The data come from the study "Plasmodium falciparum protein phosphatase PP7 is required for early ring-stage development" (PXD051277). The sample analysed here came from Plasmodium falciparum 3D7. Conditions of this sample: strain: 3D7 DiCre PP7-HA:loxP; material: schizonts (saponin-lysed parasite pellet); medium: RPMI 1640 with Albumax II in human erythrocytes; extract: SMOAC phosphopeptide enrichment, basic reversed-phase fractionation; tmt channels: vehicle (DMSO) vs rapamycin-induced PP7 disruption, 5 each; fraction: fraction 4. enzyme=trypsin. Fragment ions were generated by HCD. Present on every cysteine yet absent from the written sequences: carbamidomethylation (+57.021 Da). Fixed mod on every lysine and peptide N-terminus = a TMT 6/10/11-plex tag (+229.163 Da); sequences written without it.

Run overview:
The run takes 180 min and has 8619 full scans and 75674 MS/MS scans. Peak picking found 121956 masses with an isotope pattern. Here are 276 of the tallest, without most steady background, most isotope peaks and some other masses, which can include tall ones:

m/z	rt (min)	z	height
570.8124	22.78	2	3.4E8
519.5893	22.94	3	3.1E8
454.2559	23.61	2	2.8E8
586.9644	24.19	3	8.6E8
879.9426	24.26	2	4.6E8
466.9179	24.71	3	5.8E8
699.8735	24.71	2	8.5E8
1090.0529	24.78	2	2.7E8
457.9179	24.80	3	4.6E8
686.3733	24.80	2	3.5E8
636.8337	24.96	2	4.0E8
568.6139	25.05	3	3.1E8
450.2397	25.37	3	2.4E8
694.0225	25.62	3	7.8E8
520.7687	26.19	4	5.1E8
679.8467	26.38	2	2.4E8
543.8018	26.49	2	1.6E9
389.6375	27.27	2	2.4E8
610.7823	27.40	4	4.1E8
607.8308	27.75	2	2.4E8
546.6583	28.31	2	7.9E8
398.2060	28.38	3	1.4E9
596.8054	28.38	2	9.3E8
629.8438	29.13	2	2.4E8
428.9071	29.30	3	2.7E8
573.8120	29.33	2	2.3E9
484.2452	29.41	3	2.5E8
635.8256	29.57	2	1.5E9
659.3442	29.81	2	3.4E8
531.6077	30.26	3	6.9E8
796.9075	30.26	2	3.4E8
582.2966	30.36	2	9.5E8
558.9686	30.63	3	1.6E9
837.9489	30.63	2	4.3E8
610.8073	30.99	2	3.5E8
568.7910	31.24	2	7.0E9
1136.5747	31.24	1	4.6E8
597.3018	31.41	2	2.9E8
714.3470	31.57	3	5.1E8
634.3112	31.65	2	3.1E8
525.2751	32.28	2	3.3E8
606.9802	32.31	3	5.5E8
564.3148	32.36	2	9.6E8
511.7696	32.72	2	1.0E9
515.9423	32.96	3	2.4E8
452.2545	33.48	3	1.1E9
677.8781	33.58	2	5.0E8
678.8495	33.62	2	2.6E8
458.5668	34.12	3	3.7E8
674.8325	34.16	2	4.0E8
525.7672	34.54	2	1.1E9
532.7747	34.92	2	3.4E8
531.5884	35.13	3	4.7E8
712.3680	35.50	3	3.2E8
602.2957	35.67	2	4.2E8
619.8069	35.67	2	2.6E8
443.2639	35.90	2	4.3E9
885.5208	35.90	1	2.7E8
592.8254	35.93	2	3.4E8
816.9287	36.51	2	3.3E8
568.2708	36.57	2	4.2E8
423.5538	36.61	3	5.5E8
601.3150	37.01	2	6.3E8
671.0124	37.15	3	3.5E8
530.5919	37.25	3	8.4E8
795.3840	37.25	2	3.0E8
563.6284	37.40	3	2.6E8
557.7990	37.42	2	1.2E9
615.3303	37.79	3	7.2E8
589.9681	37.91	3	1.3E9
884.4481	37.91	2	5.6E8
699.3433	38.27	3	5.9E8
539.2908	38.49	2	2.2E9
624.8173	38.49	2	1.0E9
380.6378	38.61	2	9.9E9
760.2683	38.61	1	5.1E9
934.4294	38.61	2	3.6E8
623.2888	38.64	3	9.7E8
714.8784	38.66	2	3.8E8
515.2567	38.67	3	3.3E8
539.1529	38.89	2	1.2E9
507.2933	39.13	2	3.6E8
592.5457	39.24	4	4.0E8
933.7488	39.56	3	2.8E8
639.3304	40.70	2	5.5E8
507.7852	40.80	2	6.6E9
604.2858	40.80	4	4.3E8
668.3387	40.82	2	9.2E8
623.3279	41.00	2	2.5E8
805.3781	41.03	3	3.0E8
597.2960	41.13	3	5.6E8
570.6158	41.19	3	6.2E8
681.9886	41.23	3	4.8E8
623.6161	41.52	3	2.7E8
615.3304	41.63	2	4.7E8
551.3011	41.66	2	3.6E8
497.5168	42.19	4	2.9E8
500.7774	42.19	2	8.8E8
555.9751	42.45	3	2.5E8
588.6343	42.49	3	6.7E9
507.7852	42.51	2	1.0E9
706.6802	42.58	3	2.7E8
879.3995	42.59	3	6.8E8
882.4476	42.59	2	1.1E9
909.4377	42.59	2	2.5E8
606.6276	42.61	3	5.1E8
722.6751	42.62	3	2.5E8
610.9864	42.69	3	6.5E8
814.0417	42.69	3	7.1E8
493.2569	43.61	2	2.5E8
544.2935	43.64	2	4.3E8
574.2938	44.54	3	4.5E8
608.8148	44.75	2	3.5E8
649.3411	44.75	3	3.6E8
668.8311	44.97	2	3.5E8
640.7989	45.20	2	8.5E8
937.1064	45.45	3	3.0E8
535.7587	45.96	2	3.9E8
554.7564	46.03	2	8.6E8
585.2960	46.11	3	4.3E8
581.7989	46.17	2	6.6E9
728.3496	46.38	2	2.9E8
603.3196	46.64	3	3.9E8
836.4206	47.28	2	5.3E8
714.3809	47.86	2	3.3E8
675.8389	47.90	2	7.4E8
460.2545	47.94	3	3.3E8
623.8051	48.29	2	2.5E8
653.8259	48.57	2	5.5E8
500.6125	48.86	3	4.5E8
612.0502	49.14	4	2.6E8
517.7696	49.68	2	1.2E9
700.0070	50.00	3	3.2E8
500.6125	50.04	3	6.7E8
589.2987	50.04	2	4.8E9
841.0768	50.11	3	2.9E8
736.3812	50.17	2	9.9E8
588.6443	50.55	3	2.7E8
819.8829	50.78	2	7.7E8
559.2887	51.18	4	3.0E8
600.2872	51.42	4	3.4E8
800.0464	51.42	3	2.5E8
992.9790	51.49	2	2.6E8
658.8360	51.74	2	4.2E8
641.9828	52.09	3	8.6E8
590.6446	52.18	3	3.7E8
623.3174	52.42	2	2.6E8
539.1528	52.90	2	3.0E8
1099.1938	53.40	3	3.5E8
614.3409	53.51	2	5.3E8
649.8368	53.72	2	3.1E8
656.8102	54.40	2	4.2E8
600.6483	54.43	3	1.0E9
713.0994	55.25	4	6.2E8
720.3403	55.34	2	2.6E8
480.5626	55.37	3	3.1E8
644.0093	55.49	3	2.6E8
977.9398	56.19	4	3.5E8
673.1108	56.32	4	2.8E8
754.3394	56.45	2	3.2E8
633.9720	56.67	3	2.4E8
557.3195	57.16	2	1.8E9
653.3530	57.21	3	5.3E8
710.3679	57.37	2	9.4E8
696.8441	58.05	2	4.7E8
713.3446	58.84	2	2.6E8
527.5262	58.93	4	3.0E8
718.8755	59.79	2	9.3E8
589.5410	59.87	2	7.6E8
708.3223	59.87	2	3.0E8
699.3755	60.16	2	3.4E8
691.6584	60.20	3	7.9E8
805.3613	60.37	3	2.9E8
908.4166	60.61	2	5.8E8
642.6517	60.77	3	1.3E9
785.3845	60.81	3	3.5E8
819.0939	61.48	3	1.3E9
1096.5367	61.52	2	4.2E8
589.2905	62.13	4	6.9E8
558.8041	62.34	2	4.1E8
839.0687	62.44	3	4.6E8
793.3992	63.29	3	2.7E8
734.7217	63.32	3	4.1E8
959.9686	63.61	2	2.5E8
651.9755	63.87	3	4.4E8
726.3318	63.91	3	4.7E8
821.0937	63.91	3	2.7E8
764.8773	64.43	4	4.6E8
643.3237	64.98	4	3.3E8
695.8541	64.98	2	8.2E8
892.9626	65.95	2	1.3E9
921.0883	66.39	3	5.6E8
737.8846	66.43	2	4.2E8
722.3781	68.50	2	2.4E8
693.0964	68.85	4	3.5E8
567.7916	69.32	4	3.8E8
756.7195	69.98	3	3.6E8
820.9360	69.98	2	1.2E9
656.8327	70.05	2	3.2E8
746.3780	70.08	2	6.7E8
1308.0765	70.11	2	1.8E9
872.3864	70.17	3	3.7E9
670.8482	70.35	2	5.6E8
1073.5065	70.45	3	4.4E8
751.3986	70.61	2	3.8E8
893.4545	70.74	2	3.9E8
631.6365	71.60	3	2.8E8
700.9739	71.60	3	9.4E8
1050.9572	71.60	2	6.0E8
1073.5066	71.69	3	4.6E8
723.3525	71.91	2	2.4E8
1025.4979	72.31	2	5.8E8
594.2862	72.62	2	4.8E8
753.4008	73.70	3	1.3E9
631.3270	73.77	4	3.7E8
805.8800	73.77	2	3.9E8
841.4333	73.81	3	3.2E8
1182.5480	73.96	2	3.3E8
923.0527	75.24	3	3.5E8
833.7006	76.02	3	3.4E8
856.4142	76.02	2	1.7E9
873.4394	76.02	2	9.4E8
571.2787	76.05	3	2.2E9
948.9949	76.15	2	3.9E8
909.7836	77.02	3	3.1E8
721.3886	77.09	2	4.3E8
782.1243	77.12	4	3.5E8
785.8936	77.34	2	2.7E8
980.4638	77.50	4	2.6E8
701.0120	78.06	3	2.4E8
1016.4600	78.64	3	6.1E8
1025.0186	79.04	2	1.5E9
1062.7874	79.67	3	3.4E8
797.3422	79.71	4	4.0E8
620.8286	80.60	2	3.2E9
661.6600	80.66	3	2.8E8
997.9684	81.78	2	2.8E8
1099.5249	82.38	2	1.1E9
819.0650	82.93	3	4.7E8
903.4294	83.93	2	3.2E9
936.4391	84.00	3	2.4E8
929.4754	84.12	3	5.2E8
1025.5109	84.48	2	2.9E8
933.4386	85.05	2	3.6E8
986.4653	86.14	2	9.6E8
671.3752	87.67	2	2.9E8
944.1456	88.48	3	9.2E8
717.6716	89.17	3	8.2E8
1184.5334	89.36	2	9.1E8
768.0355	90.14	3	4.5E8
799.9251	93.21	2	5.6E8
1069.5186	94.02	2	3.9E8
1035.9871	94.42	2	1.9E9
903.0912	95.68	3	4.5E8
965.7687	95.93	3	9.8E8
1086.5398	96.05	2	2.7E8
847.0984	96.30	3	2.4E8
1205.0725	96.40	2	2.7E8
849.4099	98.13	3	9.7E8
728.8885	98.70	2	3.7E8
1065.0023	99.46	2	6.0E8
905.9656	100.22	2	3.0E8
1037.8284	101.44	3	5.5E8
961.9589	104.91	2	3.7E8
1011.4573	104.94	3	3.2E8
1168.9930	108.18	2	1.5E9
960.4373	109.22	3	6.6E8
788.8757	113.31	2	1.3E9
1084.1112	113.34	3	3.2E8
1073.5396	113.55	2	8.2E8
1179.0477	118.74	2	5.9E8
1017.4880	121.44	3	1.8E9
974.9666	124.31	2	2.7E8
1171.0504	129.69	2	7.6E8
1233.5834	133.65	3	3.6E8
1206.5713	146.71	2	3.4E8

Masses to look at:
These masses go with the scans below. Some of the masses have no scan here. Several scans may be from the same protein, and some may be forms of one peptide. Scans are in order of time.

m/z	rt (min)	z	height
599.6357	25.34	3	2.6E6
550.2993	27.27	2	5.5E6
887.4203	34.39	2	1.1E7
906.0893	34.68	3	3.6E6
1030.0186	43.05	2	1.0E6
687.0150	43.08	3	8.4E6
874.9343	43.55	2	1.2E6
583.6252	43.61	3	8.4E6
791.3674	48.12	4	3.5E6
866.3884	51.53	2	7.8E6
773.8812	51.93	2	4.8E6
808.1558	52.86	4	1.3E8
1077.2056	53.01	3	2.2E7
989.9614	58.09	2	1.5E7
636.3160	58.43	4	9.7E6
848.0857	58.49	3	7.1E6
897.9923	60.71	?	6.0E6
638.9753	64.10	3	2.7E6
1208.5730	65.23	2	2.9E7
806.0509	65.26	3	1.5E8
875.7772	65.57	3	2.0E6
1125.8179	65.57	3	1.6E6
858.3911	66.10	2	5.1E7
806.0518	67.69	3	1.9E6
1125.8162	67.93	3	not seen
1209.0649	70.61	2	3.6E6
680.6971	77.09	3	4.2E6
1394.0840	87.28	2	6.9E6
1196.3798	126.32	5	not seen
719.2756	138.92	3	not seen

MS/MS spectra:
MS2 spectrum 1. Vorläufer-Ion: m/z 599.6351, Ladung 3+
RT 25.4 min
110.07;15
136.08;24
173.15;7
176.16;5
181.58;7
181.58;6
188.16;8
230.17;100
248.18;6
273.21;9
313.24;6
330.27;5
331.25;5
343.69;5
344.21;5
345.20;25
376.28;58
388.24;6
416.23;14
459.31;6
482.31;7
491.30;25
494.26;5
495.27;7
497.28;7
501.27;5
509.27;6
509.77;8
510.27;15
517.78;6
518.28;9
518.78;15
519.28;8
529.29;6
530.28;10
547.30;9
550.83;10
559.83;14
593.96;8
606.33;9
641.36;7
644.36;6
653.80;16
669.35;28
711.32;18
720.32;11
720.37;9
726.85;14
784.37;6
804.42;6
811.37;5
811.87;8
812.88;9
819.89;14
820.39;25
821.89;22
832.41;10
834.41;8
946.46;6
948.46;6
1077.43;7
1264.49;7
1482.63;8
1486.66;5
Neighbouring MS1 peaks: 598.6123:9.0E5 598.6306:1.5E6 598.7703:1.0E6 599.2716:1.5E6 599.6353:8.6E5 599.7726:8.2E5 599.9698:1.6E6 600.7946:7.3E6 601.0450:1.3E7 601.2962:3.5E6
Interpretation: DANRYNNNDDK
Certainty: 0.99
Peak identities:
230.17 cleaved tag
376.28 y1
669.35 b4-NH3
345.20 b1
491.30 y2
136.08 Imm-Y
711.32 b10^2
653.80 b9^2
416.23 b2
726.85 y10^2
530.28 b3
832.41 b5-NH3
720.37 y4
606.33 y3
593.96 precursor-NH3^3
834.41 y5
946.46 b6-NH3
388.24 a2
948.46 y6
343.69 b4^2

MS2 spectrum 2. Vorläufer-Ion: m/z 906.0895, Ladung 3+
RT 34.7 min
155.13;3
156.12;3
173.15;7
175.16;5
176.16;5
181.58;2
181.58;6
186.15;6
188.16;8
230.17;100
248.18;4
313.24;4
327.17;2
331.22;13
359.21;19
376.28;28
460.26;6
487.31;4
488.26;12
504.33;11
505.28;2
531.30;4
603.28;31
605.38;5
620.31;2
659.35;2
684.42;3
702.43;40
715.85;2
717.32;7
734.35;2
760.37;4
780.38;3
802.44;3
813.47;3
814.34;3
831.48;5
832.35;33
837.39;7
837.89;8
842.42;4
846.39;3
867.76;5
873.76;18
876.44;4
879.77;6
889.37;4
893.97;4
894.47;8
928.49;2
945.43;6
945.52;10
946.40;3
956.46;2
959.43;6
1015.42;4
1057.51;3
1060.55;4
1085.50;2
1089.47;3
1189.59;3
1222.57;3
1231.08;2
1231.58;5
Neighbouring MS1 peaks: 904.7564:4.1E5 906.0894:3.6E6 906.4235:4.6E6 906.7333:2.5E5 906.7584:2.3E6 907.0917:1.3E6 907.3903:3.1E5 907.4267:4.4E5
Interpretation: EEDNDGGS[Phospho]GKEDNEPTQK
Certainty: 0.99
Peak identities:
230.17 cleaved tag
702.43 y4
832.35 b5
603.28 b3
376.28 y1
359.21 b1
331.22 a1
488.26 b2
504.33 y2
945.52 y6
837.89 b12-H3PO4^2 iso1
894.47 y13-H3PO4^2 iso1
717.32 b4
837.39 b12-H3PO4^2
460.26 a2
605.38 y3
831.48 y5
893.97 y13-H3PO4^2
889.37 b6
487.31 y2-NH3
1015.42 b8-H3PO4
1060.55 y7
813.47 y5-H2O
802.44 y10^2
946.40 b7
1189.59 y8
684.42 y4-H2O
814.34 b5-H2O
659.35 internal GKED
327.17 internal PTQ
928.49 y6-NH3

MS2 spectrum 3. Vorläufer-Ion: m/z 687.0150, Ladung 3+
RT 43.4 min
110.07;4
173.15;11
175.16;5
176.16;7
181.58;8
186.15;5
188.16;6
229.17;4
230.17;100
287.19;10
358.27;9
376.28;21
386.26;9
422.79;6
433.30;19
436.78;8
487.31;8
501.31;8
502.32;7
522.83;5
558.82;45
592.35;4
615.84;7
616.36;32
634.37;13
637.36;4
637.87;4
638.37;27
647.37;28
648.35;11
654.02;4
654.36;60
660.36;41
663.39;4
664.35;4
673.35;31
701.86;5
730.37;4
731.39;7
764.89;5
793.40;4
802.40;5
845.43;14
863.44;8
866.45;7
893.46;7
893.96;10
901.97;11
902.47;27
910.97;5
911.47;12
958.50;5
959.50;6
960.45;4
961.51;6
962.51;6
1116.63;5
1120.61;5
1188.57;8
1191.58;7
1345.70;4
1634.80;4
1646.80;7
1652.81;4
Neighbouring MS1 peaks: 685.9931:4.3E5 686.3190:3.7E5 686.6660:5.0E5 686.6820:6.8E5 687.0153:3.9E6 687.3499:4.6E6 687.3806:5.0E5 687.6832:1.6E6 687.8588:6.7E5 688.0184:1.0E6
Interpretation: GVKEEDNDGGS[Phospho]GK
Certainty: 0.99
Peak identities:
230.17 cleaved tag
654.36 precursor-H3PO4^3
558.82 b6^2
616.36 y5-H3PO4
673.35 b8^2
376.28 y1
433.30 y2
845.43 y7-H3PO4
287.19 b1
386.26 b2
358.27 a2
501.31 b5^2
436.78 b4^2
487.31 internal KE
615.84 b7^2
502.32 y3-H3PO4
731.39 y6-H3PO4
1116.63 b6
701.86 b9^2
764.89 b11-H3PO4^2
1345.70 b8
664.35 b8-H2O^2
960.45 y8-H3PO4
793.40 b12-H3PO4^2
730.37 b10^2

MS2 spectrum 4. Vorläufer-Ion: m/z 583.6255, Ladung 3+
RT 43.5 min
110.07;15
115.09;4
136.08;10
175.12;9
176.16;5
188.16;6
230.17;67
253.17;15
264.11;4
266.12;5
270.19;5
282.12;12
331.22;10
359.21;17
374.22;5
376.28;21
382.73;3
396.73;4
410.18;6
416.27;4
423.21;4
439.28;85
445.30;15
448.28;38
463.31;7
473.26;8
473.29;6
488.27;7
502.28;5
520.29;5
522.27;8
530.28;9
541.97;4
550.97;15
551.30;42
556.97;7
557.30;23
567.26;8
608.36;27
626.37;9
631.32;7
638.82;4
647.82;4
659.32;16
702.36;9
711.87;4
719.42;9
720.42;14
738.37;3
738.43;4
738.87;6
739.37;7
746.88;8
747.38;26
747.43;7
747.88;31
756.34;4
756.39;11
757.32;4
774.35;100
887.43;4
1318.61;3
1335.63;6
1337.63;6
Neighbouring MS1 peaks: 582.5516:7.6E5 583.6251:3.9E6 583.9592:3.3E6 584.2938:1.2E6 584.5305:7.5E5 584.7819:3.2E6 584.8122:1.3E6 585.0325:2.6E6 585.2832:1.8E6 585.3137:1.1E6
Interpretation: ENGEDIRYS[Phospho]K
Certainty: 0.99
Peak identities:
774.35 b5
439.28 y5-H3PO4^2
230.17 cleaved tag
608.36 y3-H3PO4
376.28 y1
359.21 b1
659.32 b4
550.97 precursor-H3PO4^3
445.30 y2-H3PO4
331.22 a1
136.08 Imm-Y
530.28 b3
473.26 b2
522.27 b7^2
631.32 a4
488.27 y5^2
270.19 internal IR
502.28 a3
757.32 b5-NH3
423.21 y4-NH3^2
756.34 b5-H2O
887.43 b6
638.82 y8^2
382.73 y4-H3PO4^2

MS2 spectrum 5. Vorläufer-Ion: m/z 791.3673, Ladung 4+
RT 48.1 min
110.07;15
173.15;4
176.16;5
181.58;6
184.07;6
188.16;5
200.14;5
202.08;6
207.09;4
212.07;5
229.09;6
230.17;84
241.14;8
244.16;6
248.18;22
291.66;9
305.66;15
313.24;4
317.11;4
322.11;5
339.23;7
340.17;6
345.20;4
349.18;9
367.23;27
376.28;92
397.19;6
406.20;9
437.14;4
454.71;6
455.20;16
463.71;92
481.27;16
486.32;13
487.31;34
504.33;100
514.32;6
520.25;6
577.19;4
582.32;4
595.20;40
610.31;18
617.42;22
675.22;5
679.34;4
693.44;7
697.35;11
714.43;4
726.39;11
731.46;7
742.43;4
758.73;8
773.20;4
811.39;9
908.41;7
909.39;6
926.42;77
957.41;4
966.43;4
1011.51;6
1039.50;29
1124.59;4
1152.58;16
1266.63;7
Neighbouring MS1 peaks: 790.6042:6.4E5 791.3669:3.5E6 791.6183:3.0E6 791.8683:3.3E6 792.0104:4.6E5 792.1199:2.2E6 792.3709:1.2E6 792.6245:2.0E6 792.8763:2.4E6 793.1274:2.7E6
Interpretation: HNESNDLINNNS[Phospho]HDDTTSNNLQK
Certainty: 0.45
Alternative assignments: HNESNDLINNNSHDDT[Phospho]TSNNLQK - 0.20; HNESNDLINNNSHDDTTS[Phospho]NNLQK - 0.20; HNESNDLINNNSHDDTT[Phospho]SNNLQK - 0.15
Peak identities, taking the likeliest candidate:
504.33 y2
463.71 b6^2
376.28 y1
230.17 cleaved tag
926.42 b6
487.31 y2-NH3
1039.50 b7
367.23 b1
617.42 y3
610.31 b3
1152.58 b8
481.27 b2
455.20 b6-NH3^2
305.66 b3^2
110.07 Imm-H
486.32 y2-H2O
697.35 b4
349.18 b4^2
406.20 b5^2
811.39 b5
241.14 b2^2
339.23 a1
1266.63 b9
908.41 b6-H2O
731.46 y4
1011.51 a7
454.71 b6-H2O^2
202.08 internal SN
397.19 b5-H2O^2
520.25 b7^2
909.39 b6-NH3
340.17 b4-H2O^2
184.07 internal SN-H2O
244.16 y2-NH3^2
229.09 internal NN
317.11 internal SND
714.43 y4-NH3
1124.59 a8
582.32 a3
679.34 b4-H2O

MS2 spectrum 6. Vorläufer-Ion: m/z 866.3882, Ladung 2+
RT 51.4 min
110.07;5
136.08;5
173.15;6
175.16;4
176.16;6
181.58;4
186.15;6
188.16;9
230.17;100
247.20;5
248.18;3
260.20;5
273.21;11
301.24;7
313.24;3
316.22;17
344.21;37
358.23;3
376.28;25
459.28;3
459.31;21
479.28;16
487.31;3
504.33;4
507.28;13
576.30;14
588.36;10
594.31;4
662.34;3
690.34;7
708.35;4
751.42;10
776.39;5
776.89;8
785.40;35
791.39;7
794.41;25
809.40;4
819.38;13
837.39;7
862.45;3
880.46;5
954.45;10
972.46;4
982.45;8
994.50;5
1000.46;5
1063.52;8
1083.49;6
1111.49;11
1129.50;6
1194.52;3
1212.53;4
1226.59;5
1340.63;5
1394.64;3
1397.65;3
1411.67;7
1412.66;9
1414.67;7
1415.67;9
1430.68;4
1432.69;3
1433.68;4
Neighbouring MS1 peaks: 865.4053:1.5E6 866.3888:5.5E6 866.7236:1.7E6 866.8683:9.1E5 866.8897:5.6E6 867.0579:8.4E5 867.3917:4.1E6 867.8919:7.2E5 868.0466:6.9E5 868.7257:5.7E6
Interpretation: NYS[Phospho]NEYEM[Oxidation]K
Certainty: 0.80
Alternative assignments: NYSNEY[Phospho]EM[Oxidation]K - 0.20
Peak identities, taking the likeliest candidate:
230.17 cleaved tag
344.21 b1
376.28 y1
459.31 y2-CH4SO
316.22 a1
479.28 a2
576.30 b3-H3PO4
819.38 b5-H3PO4
507.28 b2
1111.49 b7-H3PO4
751.42 y4-CH4SO
588.36 y3-CH4SO
982.45 b6-H3PO4
690.34 b4-H3PO4
136.08 Imm-Y
994.50 y6-CH4SO
880.46 y5-CH4SO

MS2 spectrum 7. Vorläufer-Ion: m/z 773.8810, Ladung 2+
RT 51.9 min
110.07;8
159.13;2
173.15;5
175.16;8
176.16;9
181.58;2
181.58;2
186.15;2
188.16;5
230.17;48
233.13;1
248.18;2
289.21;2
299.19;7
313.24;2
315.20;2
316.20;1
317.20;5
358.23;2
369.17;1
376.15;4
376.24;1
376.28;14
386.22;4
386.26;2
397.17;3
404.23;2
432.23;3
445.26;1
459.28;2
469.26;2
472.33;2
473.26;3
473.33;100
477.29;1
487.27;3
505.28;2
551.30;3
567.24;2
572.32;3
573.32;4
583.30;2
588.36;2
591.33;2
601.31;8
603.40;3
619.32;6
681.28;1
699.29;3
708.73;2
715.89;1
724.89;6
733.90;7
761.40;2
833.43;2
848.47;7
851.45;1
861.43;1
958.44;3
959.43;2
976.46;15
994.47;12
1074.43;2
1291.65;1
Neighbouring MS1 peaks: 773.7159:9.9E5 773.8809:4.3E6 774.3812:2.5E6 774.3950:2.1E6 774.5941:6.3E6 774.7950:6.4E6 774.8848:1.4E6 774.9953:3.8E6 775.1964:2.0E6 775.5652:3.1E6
Interpretation: SST[Phospho]NPYDPK
Certainty: 0.50
Alternative assignments: S[Phospho]STNPYDPK - 0.30; SS[Phospho]TNPYDPK - 0.20
Peak identities, taking the likeliest candidate:
473.33 y2
230.17 cleaved tag
976.46 b7-H3PO4
376.28 y1
601.31 b4-H3PO4
848.47 y5
724.89 precursor-H3PO4^2
317.20 b1
386.22 b2-H2O
376.15 internal PYD
699.29 b4
487.27 b3-H3PO4
588.36 y3
404.23 b2
289.21 a1
1074.43 b7
567.24 b3-H2O
681.28 b4-H2O
376.24 a2
861.43 b6-H3PO4

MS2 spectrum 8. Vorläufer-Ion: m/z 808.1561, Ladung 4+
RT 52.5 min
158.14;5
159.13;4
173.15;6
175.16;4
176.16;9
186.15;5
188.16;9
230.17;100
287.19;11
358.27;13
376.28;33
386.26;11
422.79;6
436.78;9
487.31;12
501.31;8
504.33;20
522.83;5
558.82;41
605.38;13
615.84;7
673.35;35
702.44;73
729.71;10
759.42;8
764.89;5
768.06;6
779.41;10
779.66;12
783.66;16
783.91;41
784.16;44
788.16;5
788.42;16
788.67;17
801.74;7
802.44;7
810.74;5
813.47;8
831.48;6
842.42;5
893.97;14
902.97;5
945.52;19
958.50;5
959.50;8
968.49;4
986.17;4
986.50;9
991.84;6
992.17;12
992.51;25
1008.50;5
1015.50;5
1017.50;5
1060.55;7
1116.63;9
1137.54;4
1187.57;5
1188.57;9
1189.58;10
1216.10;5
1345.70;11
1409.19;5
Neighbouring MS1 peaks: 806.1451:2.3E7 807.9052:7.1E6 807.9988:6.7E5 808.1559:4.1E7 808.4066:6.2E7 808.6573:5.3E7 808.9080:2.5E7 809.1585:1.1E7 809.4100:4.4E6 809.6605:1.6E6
Compared with scan 2, this peptide measures about 513.35 Da heavier. Shared peaks include that scan's y2, y3, y4, y5, y6, y7, y8 and y10^2. Shifted by that mass: that scan's b3 to 1116.63 (b6 here), b5 to 1345.70 (b8 here).
Interpretation: GVKEEDNDGGS[Phospho]GKEDNEPTQK
Certainty: 0.99
Peak identities:
230.17 cleaved tag
702.44 y4
784.16 precursor-H3PO4^4 iso2
783.91 precursor-H3PO4^4 iso1
558.82 b6^2
673.35 b8^2
376.28 y1
504.33 y2
945.52 y6
783.66 precursor-H3PO4^4
893.97 y13-H3PO4^2
605.38 y3
358.27 a2
487.31 y2-NH3
386.26 b2
1345.70 b8
287.19 b1
1189.58 y8
436.78 b4^2
1116.63 b6
501.31 b5^2
813.47 y5-H2O
615.84 b7^2
1060.55 y7
802.44 y10^2
831.48 y5
764.89 b11-H3PO4^2
1008.50 y15-H3PO4^2

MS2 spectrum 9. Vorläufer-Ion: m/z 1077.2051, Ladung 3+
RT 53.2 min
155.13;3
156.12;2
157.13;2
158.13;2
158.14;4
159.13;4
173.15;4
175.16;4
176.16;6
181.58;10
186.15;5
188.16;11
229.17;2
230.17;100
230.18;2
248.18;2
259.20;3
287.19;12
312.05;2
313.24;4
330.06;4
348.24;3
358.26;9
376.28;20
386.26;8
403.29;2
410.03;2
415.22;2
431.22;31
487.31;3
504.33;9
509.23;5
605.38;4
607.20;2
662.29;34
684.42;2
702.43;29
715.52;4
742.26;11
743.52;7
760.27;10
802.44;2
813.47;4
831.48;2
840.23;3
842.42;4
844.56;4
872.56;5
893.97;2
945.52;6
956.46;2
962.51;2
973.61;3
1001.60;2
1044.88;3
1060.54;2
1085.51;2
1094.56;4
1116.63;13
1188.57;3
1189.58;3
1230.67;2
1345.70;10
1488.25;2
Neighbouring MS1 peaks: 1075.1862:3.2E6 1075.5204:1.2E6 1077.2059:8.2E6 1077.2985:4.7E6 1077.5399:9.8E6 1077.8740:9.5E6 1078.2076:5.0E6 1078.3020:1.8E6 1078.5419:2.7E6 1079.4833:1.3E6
Same neutral mass as scan 8, in a different charge state. Shared peaks include that scan's y2, y3, y4, y5, y6, y7, y8 and y10^2.
Interpretation: GVKEEDNDGGS[Phospho]GKEDNEPTQK
Certainty: 0.99
Peak identities:
230.17 cleaved tag
702.43 y4
376.28 y1
1116.63 b6
287.19 b1
1345.70 b8
504.33 y2
358.26 a2
386.26 b2
743.52 b3
945.52 y6
872.56 b4
605.38 y3
715.52 a3
844.56 a4
813.47 y5-H2O
487.31 y2-NH3
1189.58 y8
973.61 a5
259.20 a1
831.48 y5
1230.67 b7
1001.60 b5
893.97 y13-H3PO4^2
1060.54 y7
684.42 y4-H2O
802.44 y10^2

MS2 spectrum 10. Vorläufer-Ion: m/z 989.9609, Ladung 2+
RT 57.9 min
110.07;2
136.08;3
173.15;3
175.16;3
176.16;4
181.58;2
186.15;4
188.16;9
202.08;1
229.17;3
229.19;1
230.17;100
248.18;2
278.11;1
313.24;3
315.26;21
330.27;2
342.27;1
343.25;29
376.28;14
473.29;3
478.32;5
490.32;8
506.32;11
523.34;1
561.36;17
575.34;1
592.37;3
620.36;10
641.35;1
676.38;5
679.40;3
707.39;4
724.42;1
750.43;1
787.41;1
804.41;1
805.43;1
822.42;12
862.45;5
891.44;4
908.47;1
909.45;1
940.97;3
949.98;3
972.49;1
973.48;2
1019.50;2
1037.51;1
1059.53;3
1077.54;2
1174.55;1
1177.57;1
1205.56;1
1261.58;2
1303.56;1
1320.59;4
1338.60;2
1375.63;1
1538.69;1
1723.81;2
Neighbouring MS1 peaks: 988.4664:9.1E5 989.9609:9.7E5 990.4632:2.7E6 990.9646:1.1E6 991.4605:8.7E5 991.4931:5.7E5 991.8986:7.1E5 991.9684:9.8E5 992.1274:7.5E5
Interpretation: LYNSDS[Phospho]QGEDANK
Certainty: 0.99
Peak identities:
230.17 cleaved tag
343.25 b1
315.26 a1
561.36 y3
376.28 y1
822.42 b5
506.32 b2
620.36 b3
490.32 y2
862.45 y6
478.32 a2
676.38 y4
1320.59 b10-H3PO4
891.44 b6-H3PO4
707.39 b4
592.37 a3
136.08 Imm-Y
1059.53 y8-H3PO4
940.97 precursor-H3PO4^2
679.40 a4
473.29 y2-NH3
973.48 y7-NH3
1261.58 y10-H3PO4
1019.50 b7-H3PO4
1174.55 y9-H3PO4
278.11 internal YN
804.41 b5-H2O
787.41 y5-H2O
202.08 internal NS
1538.69 y12-H3PO4
972.49 y7-H2O
1205.56 b9-H3PO4
1375.63 y11-H3PO4
805.43 y5

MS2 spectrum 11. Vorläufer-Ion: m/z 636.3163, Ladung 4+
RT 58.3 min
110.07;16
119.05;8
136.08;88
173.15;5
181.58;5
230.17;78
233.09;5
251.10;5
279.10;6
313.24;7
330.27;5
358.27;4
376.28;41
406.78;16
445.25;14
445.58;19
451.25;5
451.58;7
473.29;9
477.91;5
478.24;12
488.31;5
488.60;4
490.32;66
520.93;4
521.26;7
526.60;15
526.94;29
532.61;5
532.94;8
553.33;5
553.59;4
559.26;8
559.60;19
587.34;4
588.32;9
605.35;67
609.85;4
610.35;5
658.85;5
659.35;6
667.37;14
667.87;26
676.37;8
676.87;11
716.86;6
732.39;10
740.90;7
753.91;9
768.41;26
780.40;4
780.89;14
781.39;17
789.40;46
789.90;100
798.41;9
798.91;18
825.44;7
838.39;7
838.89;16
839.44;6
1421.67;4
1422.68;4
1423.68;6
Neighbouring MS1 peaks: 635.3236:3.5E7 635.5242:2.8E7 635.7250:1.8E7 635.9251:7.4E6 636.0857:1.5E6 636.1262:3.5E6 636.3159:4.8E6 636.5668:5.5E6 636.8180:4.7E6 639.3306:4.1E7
Interpretation: RKS[Phospho]YENDEDVYDNK
Certainty: 0.99
Peak identities:
136.08 Imm-Y
230.17 cleaved tag
605.35 y3
490.32 y2
789.40 b9-H3PO4^2
376.28 y1
768.41 y4
406.78 b3-H3PO4^2
667.37 b7-H3PO4^2
473.29 y2-NH3
588.32 y3-NH3
559.26 b9^3
838.39 b9^2
279.10 internal YD
477.91 b7^3
610.35 b6-H3PO4^2 iso1
251.10 internal YD-CO
488.31 b4-H3PO4^2
587.34 y3-H2O
609.85 b6-H3PO4^2

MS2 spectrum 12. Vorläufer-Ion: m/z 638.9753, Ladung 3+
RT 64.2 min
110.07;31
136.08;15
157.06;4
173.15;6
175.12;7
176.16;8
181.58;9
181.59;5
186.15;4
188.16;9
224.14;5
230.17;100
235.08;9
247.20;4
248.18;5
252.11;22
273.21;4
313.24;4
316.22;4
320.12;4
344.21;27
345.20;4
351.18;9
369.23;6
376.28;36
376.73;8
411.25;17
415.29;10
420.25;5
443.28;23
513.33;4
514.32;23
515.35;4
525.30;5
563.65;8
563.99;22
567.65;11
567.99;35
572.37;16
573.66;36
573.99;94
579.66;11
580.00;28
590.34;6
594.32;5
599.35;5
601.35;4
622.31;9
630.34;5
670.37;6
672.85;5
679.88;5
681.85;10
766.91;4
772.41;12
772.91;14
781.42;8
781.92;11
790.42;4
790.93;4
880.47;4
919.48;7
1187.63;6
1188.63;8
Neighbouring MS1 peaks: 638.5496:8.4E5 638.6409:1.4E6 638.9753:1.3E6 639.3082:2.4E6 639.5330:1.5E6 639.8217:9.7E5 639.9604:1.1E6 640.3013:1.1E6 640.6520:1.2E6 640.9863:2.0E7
Interpretation: NVASS[Phospho]IDS[Phospho]YGRK
Certainty: 0.60
Peak identities:
230.17 cleaved tag
376.28 y1
344.21 b1
443.28 b2
514.32 b3
411.25 y5-H3PO4^2
572.37 y3-NH3
136.08 Imm-Y
415.29 a2
376.73 y4^2
670.37 b5-H3PO4
525.30 y7-H3PO4^2
316.22 a1
601.35 b4
515.35 y2-NH3

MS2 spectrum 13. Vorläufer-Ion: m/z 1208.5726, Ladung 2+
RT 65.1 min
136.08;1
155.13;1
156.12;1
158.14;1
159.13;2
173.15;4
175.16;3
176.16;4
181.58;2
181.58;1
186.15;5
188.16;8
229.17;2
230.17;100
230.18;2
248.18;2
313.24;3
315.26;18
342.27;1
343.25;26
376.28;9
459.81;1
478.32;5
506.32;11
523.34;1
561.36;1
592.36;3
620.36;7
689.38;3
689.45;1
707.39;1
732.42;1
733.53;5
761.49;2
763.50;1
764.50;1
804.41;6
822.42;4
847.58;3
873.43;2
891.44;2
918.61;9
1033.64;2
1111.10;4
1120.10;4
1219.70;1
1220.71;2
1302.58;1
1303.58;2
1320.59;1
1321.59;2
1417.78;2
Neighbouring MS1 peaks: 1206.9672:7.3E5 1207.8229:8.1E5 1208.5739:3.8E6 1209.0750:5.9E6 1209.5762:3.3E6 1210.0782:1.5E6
Relative to scan 10, the neutral mass is about 437.22 Da heavier. Shared peaks include that scan's b1, b2, b3 and y1.
Interpretation: LYNS[Phospho]DS[Phospho]QGEDANKK
Certainty: 0.99
Peak identities:
230.17 cleaved tag
343.25 b1
315.26 a1
506.32 b2
376.28 y1
918.61 y4
620.36 b3
804.41 b5-H3PO4
733.53 y2
478.32 a2
689.38 b4-H3PO4
847.58 y3
592.36 a3
1033.64 y5
136.08 Imm-Y
1219.70 y7

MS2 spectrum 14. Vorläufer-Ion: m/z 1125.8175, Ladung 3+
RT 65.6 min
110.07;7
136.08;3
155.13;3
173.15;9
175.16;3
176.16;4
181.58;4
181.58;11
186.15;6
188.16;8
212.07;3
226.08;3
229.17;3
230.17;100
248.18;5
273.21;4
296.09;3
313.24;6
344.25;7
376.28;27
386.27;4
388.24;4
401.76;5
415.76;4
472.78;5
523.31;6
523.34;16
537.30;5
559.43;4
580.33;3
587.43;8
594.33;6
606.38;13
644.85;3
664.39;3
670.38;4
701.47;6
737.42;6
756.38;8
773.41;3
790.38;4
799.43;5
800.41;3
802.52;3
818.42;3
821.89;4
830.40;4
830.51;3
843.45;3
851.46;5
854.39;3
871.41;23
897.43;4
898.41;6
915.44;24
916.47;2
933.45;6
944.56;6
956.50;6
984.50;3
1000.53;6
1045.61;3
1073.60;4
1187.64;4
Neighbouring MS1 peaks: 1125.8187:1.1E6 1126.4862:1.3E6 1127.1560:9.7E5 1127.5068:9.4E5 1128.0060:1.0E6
Interpretation: KNENENENNDEES[Phospho]DNM[Oxidation]NMM[Oxidation]FK
Certainty: 0.60
Alternative assignments: KNENENENNDEES[Phospho]DNMNM[Oxidation]M[Oxidation]FK - 0.35
Peak identities, taking the likeliest candidate:
230.17 cleaved tag
376.28 y1
523.34 y2
606.38 y3-CH4SO
587.43 b1
594.33 b6^2
944.56 b4
737.42 y4-CH4SO
701.47 b2
537.30 b5^2
472.78 b4^2
851.46 y5-CH4SO
821.89 b10-NH3^2
415.76 b3^2
559.43 a1
830.40 b10^2
1073.60 b5
670.38 y3
1187.64 b6
1045.61 a5
802.52 a3
830.51 b3

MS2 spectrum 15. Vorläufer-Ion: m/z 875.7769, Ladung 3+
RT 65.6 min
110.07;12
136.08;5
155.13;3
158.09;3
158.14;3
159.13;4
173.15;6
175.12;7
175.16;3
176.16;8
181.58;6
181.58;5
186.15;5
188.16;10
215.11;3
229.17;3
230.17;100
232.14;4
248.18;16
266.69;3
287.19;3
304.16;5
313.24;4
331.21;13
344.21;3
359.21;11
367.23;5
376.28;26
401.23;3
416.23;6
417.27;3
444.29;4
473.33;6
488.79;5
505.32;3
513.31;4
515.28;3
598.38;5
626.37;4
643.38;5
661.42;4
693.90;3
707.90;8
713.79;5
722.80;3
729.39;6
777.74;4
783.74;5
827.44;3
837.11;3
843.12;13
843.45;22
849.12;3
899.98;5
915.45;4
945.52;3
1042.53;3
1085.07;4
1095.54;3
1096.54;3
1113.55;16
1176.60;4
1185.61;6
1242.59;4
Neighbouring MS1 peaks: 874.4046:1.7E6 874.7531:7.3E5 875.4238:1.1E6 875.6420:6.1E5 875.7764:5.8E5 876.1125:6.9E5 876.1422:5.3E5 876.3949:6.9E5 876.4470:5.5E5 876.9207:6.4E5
Interpretation: EGPISNTKEPTGESES[Phospho]LVGR
Certainty: 0.80
Alternative assignments: EGPISNTKEPTGES[Phospho]ESLVGR - 0.15
Peak identities, taking the likeliest candidate:
230.17 cleaved tag
843.45 precursor-H3PO4^3 iso1
1113.55 y11-H3PO4
843.12 precursor-H3PO4^3
359.21 b1
707.90 b9^2
175.12 y1
416.23 b2
729.39 y7-H3PO4
643.38 b8^2
598.38 a4
899.98 b13^2
232.14 y2
1085.07 y19-H3PO4^2
513.31 y5-H3PO4
444.29 y4
915.45 y9-H3PO4
626.37 b4
1242.59 y12-H3PO4
158.09 y1-NH3
827.44 b6
1096.54 y18-H2O^2
1042.53 b16-H3PO4^2
215.11 y2-NH3

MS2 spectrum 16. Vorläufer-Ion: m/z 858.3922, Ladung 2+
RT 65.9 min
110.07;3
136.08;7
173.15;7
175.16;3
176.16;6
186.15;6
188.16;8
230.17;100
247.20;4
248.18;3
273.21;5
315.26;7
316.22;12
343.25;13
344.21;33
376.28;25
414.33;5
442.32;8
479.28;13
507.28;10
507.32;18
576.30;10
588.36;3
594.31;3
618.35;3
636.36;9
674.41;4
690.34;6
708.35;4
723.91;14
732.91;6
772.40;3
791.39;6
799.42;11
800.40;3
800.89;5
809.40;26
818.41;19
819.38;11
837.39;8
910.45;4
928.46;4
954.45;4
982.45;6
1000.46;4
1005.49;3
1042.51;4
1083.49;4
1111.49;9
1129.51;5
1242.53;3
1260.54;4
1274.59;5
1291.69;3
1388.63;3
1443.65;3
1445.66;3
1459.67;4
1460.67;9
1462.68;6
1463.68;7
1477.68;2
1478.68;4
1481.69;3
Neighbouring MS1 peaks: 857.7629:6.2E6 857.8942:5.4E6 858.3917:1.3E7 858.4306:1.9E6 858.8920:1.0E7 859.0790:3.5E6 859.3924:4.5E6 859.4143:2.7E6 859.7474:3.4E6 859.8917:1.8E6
Interpretation: NYS[Phospho]NEYEMK
Certainty: 0.99
Peak identities:
230.17 cleaved tag
344.21 b1
809.40 precursor-H3PO4^2
376.28 y1
507.32 y2
479.28 a2
316.22 a1
799.42 y4
819.38 b5-H3PO4
576.30 b3-H3PO4
507.28 b2
636.36 y3
1111.49 b7-H3PO4
136.08 Imm-Y
690.34 b4-H3PO4
982.45 b6-H3PO4
1274.59 y8-H3PO4
1042.51 y6
928.46 y5
910.45 y5-H2O
618.35 y3-H2O
1242.53 b8-H3PO4

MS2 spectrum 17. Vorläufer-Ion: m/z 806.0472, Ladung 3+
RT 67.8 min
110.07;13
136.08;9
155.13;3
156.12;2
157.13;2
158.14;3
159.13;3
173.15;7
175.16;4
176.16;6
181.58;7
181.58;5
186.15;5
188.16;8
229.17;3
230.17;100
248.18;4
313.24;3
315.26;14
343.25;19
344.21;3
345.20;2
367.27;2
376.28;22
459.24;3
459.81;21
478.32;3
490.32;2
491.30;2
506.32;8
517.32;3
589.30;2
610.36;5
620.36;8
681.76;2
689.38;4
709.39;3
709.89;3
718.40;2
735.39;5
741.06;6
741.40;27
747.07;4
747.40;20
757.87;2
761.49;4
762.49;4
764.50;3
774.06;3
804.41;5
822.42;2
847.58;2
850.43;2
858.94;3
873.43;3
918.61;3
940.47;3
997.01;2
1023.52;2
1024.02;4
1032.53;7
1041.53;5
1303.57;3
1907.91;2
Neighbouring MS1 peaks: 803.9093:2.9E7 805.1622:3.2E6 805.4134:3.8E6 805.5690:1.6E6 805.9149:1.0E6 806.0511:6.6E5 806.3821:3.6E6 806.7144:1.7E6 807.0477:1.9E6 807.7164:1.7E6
Same neutral mass as scan 13, in a different charge state, but 3 min later. The peaks in common include that scan's b1, b2, b3, y1, y3 and y4.
Interpretation: LYNS[Phospho]DS[Phospho]QGEDANKK
Certainty: 0.90
Peak identities:
230.17 cleaved tag
376.28 y1
459.81 y4^2
343.25 b1
315.26 a1
136.08 Imm-Y
620.36 b3
506.32 b2
804.41 b5-H3PO4
610.36 y7^2
689.38 b4-H3PO4
517.32 y5^2
478.32 a2
918.61 y4
367.27 y2^2
847.58 y3

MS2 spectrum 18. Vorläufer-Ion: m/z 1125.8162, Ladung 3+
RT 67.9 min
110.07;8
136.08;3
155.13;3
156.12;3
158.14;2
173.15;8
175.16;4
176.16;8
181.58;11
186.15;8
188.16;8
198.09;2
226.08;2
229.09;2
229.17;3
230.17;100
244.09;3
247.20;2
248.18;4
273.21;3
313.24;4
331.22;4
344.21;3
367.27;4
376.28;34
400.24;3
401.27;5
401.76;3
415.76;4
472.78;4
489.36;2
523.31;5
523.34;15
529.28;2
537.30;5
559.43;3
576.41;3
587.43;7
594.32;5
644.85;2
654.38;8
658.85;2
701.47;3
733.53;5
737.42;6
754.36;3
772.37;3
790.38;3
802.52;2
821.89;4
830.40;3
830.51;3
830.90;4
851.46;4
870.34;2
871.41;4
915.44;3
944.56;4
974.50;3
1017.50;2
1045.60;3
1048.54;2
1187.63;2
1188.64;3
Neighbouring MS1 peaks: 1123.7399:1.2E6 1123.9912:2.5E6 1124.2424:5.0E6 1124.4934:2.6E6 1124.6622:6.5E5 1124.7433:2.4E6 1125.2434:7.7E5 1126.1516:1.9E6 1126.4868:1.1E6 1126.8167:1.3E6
Interpretation: KNENENENNDEES[Phospho]DNM[Oxidation]NM[Oxidation]MFK
Certainty: 0.95
Peak identities:
230.17 cleaved tag
376.28 y1
523.34 y2
654.38 y3
587.43 b1
737.42 y4-CH4SO
594.32 b6^2
537.30 b5^2
851.46 y5-CH4SO
821.89 b10-NH3^2
830.90 b10^2 iso1
472.78 b4^2
415.76 b3^2
944.56 b4
701.47 b2
559.43 a1
1188.64 b6 iso1
830.51 b3
830.40 b10^2
1187.63 b6
658.85 b7^2
802.52 a3

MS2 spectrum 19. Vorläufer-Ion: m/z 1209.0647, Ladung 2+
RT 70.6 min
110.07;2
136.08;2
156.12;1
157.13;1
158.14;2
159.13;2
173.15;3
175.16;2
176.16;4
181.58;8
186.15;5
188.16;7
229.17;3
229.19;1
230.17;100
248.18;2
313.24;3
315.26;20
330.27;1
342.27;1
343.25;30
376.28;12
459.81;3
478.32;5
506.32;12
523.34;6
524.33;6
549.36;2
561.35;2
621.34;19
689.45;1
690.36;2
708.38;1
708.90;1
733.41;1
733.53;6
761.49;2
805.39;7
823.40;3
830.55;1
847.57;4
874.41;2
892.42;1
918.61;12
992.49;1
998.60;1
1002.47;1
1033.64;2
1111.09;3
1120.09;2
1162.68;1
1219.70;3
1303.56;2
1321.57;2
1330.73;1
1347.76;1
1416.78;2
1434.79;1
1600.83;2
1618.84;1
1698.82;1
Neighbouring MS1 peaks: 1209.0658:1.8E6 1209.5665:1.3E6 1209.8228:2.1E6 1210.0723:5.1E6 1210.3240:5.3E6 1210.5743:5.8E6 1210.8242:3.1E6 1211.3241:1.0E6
Interpretation: LYNS[Phospho]DS[Phospho]QGEDANKK isolated at M+1
Certainty: 0.45
Alternative assignments: LY[Phospho]N[Deamidated]S[Phospho]DSQGEDANKK - 0.45
Peak identities, taking the likeliest candidate:
230.17 cleaved tag
343.25 b1
315.26 a1
376.28 y1
506.32 b2
918.61 y4
733.53 y2
478.32 a2
847.57 y3
1219.70 y7
1033.64 y5
1416.78 y9-H3PO4
136.08 Imm-Y
1698.82 y11-H3PO4
1330.73 y8-NH3
1347.76 y8
708.90 y9-H3PO4^2
1162.68 y6
830.55 y3-NH3

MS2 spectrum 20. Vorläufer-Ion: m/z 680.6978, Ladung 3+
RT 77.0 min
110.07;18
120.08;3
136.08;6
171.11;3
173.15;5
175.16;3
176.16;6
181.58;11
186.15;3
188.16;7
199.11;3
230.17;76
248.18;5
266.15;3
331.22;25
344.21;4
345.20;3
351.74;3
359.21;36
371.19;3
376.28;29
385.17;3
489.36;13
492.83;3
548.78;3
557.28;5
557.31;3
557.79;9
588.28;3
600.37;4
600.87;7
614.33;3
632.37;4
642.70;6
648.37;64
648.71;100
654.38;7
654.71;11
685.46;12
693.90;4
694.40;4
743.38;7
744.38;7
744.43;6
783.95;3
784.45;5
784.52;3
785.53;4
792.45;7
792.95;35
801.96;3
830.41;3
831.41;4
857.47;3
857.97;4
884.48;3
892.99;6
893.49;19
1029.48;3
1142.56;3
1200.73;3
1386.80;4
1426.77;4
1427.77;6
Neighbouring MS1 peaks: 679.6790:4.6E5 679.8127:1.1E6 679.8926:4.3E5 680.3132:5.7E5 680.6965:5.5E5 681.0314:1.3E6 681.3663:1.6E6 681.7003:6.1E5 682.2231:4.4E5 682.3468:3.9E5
Interpretation: EPTGESES[Phospho]LVGRLK
Certainty: 0.95
Peak identities:
230.17 cleaved tag
359.21 b1
376.28 y1
331.22 a1
489.36 y2
685.46 y4-NH3
792.45 y13-H3PO4^2
743.38 b5
600.37 y9-H3PO4^2
784.52 y5-NH3
351.74 y4^2
614.33 b4
557.31 b3
830.41 b6
385.17 internal PTGE

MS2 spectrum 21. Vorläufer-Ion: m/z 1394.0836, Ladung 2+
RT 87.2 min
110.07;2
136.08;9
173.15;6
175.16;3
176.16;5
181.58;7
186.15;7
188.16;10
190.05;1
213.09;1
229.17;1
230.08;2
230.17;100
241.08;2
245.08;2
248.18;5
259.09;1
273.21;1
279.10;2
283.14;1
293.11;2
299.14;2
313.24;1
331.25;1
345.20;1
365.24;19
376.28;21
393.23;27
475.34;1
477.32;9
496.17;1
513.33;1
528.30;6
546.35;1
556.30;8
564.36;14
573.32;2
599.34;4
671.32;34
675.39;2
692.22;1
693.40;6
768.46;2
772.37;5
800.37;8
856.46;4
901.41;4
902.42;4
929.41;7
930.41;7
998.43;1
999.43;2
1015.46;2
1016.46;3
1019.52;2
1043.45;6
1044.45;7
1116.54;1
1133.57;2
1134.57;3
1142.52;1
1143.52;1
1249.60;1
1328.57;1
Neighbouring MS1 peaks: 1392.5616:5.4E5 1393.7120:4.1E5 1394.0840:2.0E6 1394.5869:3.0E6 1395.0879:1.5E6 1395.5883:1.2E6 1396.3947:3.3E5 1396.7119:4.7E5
Interpretation: YYDEENVS[Phospho]DDDNYYESTK
Certainty: 0.99
Peak identities:
230.17 cleaved tag
671.32 b3
393.23 b1
376.28 y1
365.24 a1
564.36 y3
477.32 y2
136.08 Imm-Y
800.37 b4
556.30 b2
1044.45 b6 iso1
930.41 b5 iso1
929.41 b5
528.30 a2
1043.45 b6
693.40 y4
772.37 a4
856.46 y5
902.42 a5 iso1
901.41 a5
1016.46 a6 iso1
1134.57 y7 iso1
675.39 y4-H2O
1015.46 a6
1133.57 y7
241.08 internal EE-H2O
1019.52 y6
230.08 internal DN
245.08 internal DE
293.11 internal YE
279.10 internal YD
259.09 internal EE
1116.54 y7-NH3
1143.52 b7 iso1
546.35 y3-H2O
1142.52 b7

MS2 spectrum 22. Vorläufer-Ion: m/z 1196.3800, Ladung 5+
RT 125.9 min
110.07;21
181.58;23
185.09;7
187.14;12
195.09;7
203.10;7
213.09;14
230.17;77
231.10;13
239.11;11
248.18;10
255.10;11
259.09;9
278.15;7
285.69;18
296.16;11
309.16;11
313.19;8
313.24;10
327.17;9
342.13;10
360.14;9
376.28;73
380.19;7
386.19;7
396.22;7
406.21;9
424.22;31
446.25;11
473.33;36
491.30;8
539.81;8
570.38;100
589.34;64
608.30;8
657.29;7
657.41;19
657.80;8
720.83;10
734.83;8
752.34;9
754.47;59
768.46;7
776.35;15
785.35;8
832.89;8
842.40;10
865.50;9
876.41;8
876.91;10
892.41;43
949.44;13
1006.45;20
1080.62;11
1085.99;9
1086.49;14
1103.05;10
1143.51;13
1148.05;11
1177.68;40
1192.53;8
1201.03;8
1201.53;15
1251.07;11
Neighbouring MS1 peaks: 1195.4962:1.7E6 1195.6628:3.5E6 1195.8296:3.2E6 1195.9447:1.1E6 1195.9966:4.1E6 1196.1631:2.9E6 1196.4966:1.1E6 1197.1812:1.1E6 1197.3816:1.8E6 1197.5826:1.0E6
Interpretation: unassigned

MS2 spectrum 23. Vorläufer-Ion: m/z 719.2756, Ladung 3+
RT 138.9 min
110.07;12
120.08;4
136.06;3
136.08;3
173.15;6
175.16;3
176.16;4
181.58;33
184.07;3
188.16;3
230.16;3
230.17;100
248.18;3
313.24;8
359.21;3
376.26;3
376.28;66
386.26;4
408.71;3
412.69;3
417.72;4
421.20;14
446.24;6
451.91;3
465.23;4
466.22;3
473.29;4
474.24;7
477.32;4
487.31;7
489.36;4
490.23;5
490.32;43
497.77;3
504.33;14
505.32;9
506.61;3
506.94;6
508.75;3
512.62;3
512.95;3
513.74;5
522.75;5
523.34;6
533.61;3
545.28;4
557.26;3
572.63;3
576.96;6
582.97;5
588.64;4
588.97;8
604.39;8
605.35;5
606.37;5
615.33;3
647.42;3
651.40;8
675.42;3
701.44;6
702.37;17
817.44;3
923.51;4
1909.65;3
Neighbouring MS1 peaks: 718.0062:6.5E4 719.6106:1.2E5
Interpretation: not identified

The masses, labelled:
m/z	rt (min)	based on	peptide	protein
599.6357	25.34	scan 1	DANRYNNNDDK	Pre-mRNA-splicing helicase BRR2, putative (Q8IFP1)
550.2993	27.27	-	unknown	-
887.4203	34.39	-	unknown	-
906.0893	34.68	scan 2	EEDNDGGS[Phospho]GKEDNEPTQK	Pre-mRNA-splicing helicase BRR2, putative (Q8IFP1)
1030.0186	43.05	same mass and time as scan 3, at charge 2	GVKEEDNDGGS[Phospho]GK	Pre-mRNA-splicing helicase BRR2, putative (Q8IFP1)
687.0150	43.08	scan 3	GVKEEDNDGGS[Phospho]GK	Pre-mRNA-splicing helicase BRR2, putative (Q8IFP1)
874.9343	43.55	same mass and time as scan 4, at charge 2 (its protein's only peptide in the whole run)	ENGEDIRYS[Phospho]K	Uncharacterized protein (Q8I3J1) (rests on one peptide)
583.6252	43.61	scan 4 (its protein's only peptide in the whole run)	ENGEDIRYS[Phospho]K	Uncharacterized protein (Q8I3J1) (rests on one peptide)
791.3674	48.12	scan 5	HNESNDLINNNS[Phospho]HDDTTSNNLQK (site uncertain)	Pre-mRNA-splicing helicase BRR2, putative (Q8IFP1)
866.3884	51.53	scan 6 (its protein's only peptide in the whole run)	NYS[Phospho]NEYEM[Oxidation]K (site uncertain)	mRNA (N6-adenosine)-methyltransferase, putative (Q8I6Z2) (rests on one peptide)
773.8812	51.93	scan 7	SST[Phospho]NPYDPK (site uncertain)	Pre-mRNA-splicing helicase BRR2, putative (Q8IFP1)
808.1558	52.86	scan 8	GVKEEDNDGGS[Phospho]GKEDNEPTQK	Pre-mRNA-splicing helicase BRR2, putative (Q8IFP1)
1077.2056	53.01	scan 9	GVKEEDNDGGS[Phospho]GKEDNEPTQK	Pre-mRNA-splicing helicase BRR2, putative (Q8IFP1)
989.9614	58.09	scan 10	LYNSDS[Phospho]QGEDANK	Pre-mRNA-splicing helicase BRR2, putative (Q8IFP1)
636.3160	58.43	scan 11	RKS[Phospho]YENDEDVYDNK	Zinc finger protein, putative (Q8I4Z8)
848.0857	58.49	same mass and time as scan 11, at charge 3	RKS[Phospho]YENDEDVYDNK	Zinc finger protein, putative (Q8I4Z8)
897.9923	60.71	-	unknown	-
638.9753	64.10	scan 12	NVASS[Phospho]IDS[Phospho]YGRK (uncertain)	Zinc finger protein, putative (Q8I4Z8), if the peptide is right
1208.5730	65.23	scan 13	LYNS[Phospho]DS[Phospho]QGEDANKK	Pre-mRNA-splicing helicase BRR2, putative (Q8IFP1)
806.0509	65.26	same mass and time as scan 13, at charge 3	LYNS[Phospho]DS[Phospho]QGEDANKK	Pre-mRNA-splicing helicase BRR2, putative (Q8IFP1)
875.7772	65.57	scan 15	EGPISNTKEPTGESES[Phospho]LVGR (site uncertain)	Pre-mRNA-splicing helicase BRR2, putative (Q8IFP1)
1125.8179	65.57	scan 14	KNENENENNDEES[Phospho]DNM[Oxidation]NMM[Oxidation]FK (site uncertain)	Zinc finger protein, putative (Q8I4Z8)
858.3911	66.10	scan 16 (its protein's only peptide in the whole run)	NYS[Phospho]NEYEMK	mRNA (N6-adenosine)-methyltransferase, putative (Q8I6Z2) (rests on one peptide)
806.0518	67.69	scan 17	LYNS[Phospho]DS[Phospho]QGEDANKK	Pre-mRNA-splicing helicase BRR2, putative (Q8IFP1)
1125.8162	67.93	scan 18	KNENENENNDEES[Phospho]DNM[Oxidation]NM[Oxidation]MFK	Zinc finger protein, putative (Q8I4Z8)
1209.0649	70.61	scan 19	LYNS[Phospho]DS[Phospho]QGEDANKK isolated at M+1 (modification uncertain)	Pre-mRNA-splicing helicase BRR2, putative (Q8IFP1)
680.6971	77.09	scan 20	EPTGESES[Phospho]LVGRLK	Pre-mRNA-splicing helicase BRR2, putative (Q8IFP1)
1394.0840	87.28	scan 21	YYDEENVS[Phospho]DDDNYYESTK	Pre-mRNA-splicing helicase BRR2, putative (Q8IFP1)
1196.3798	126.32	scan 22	unknown	-
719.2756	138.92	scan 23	unknown	-

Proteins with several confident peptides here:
- Scans 1, 2, 3, 5, 7, 8, 9, 10, 13, 15, 17, 19, 20 and 21: 11 peptides of Pre-mRNA-splicing helicase BRR2, putative (PF3D7_0422500, Q8IFP1). These scans cover residues 24-45, 549-580, 593-613, 899-909, 2148-2156 and 2184-2206 of its 2874 residues.
- Scans 11, 14 and 18: 2 peptides of Zinc finger protein, putative (PF3D7_1243100, Q8I4Z8). These scans cover residues 5-18 and 213-233 of its 242 residues. Scan 12 may belong here too.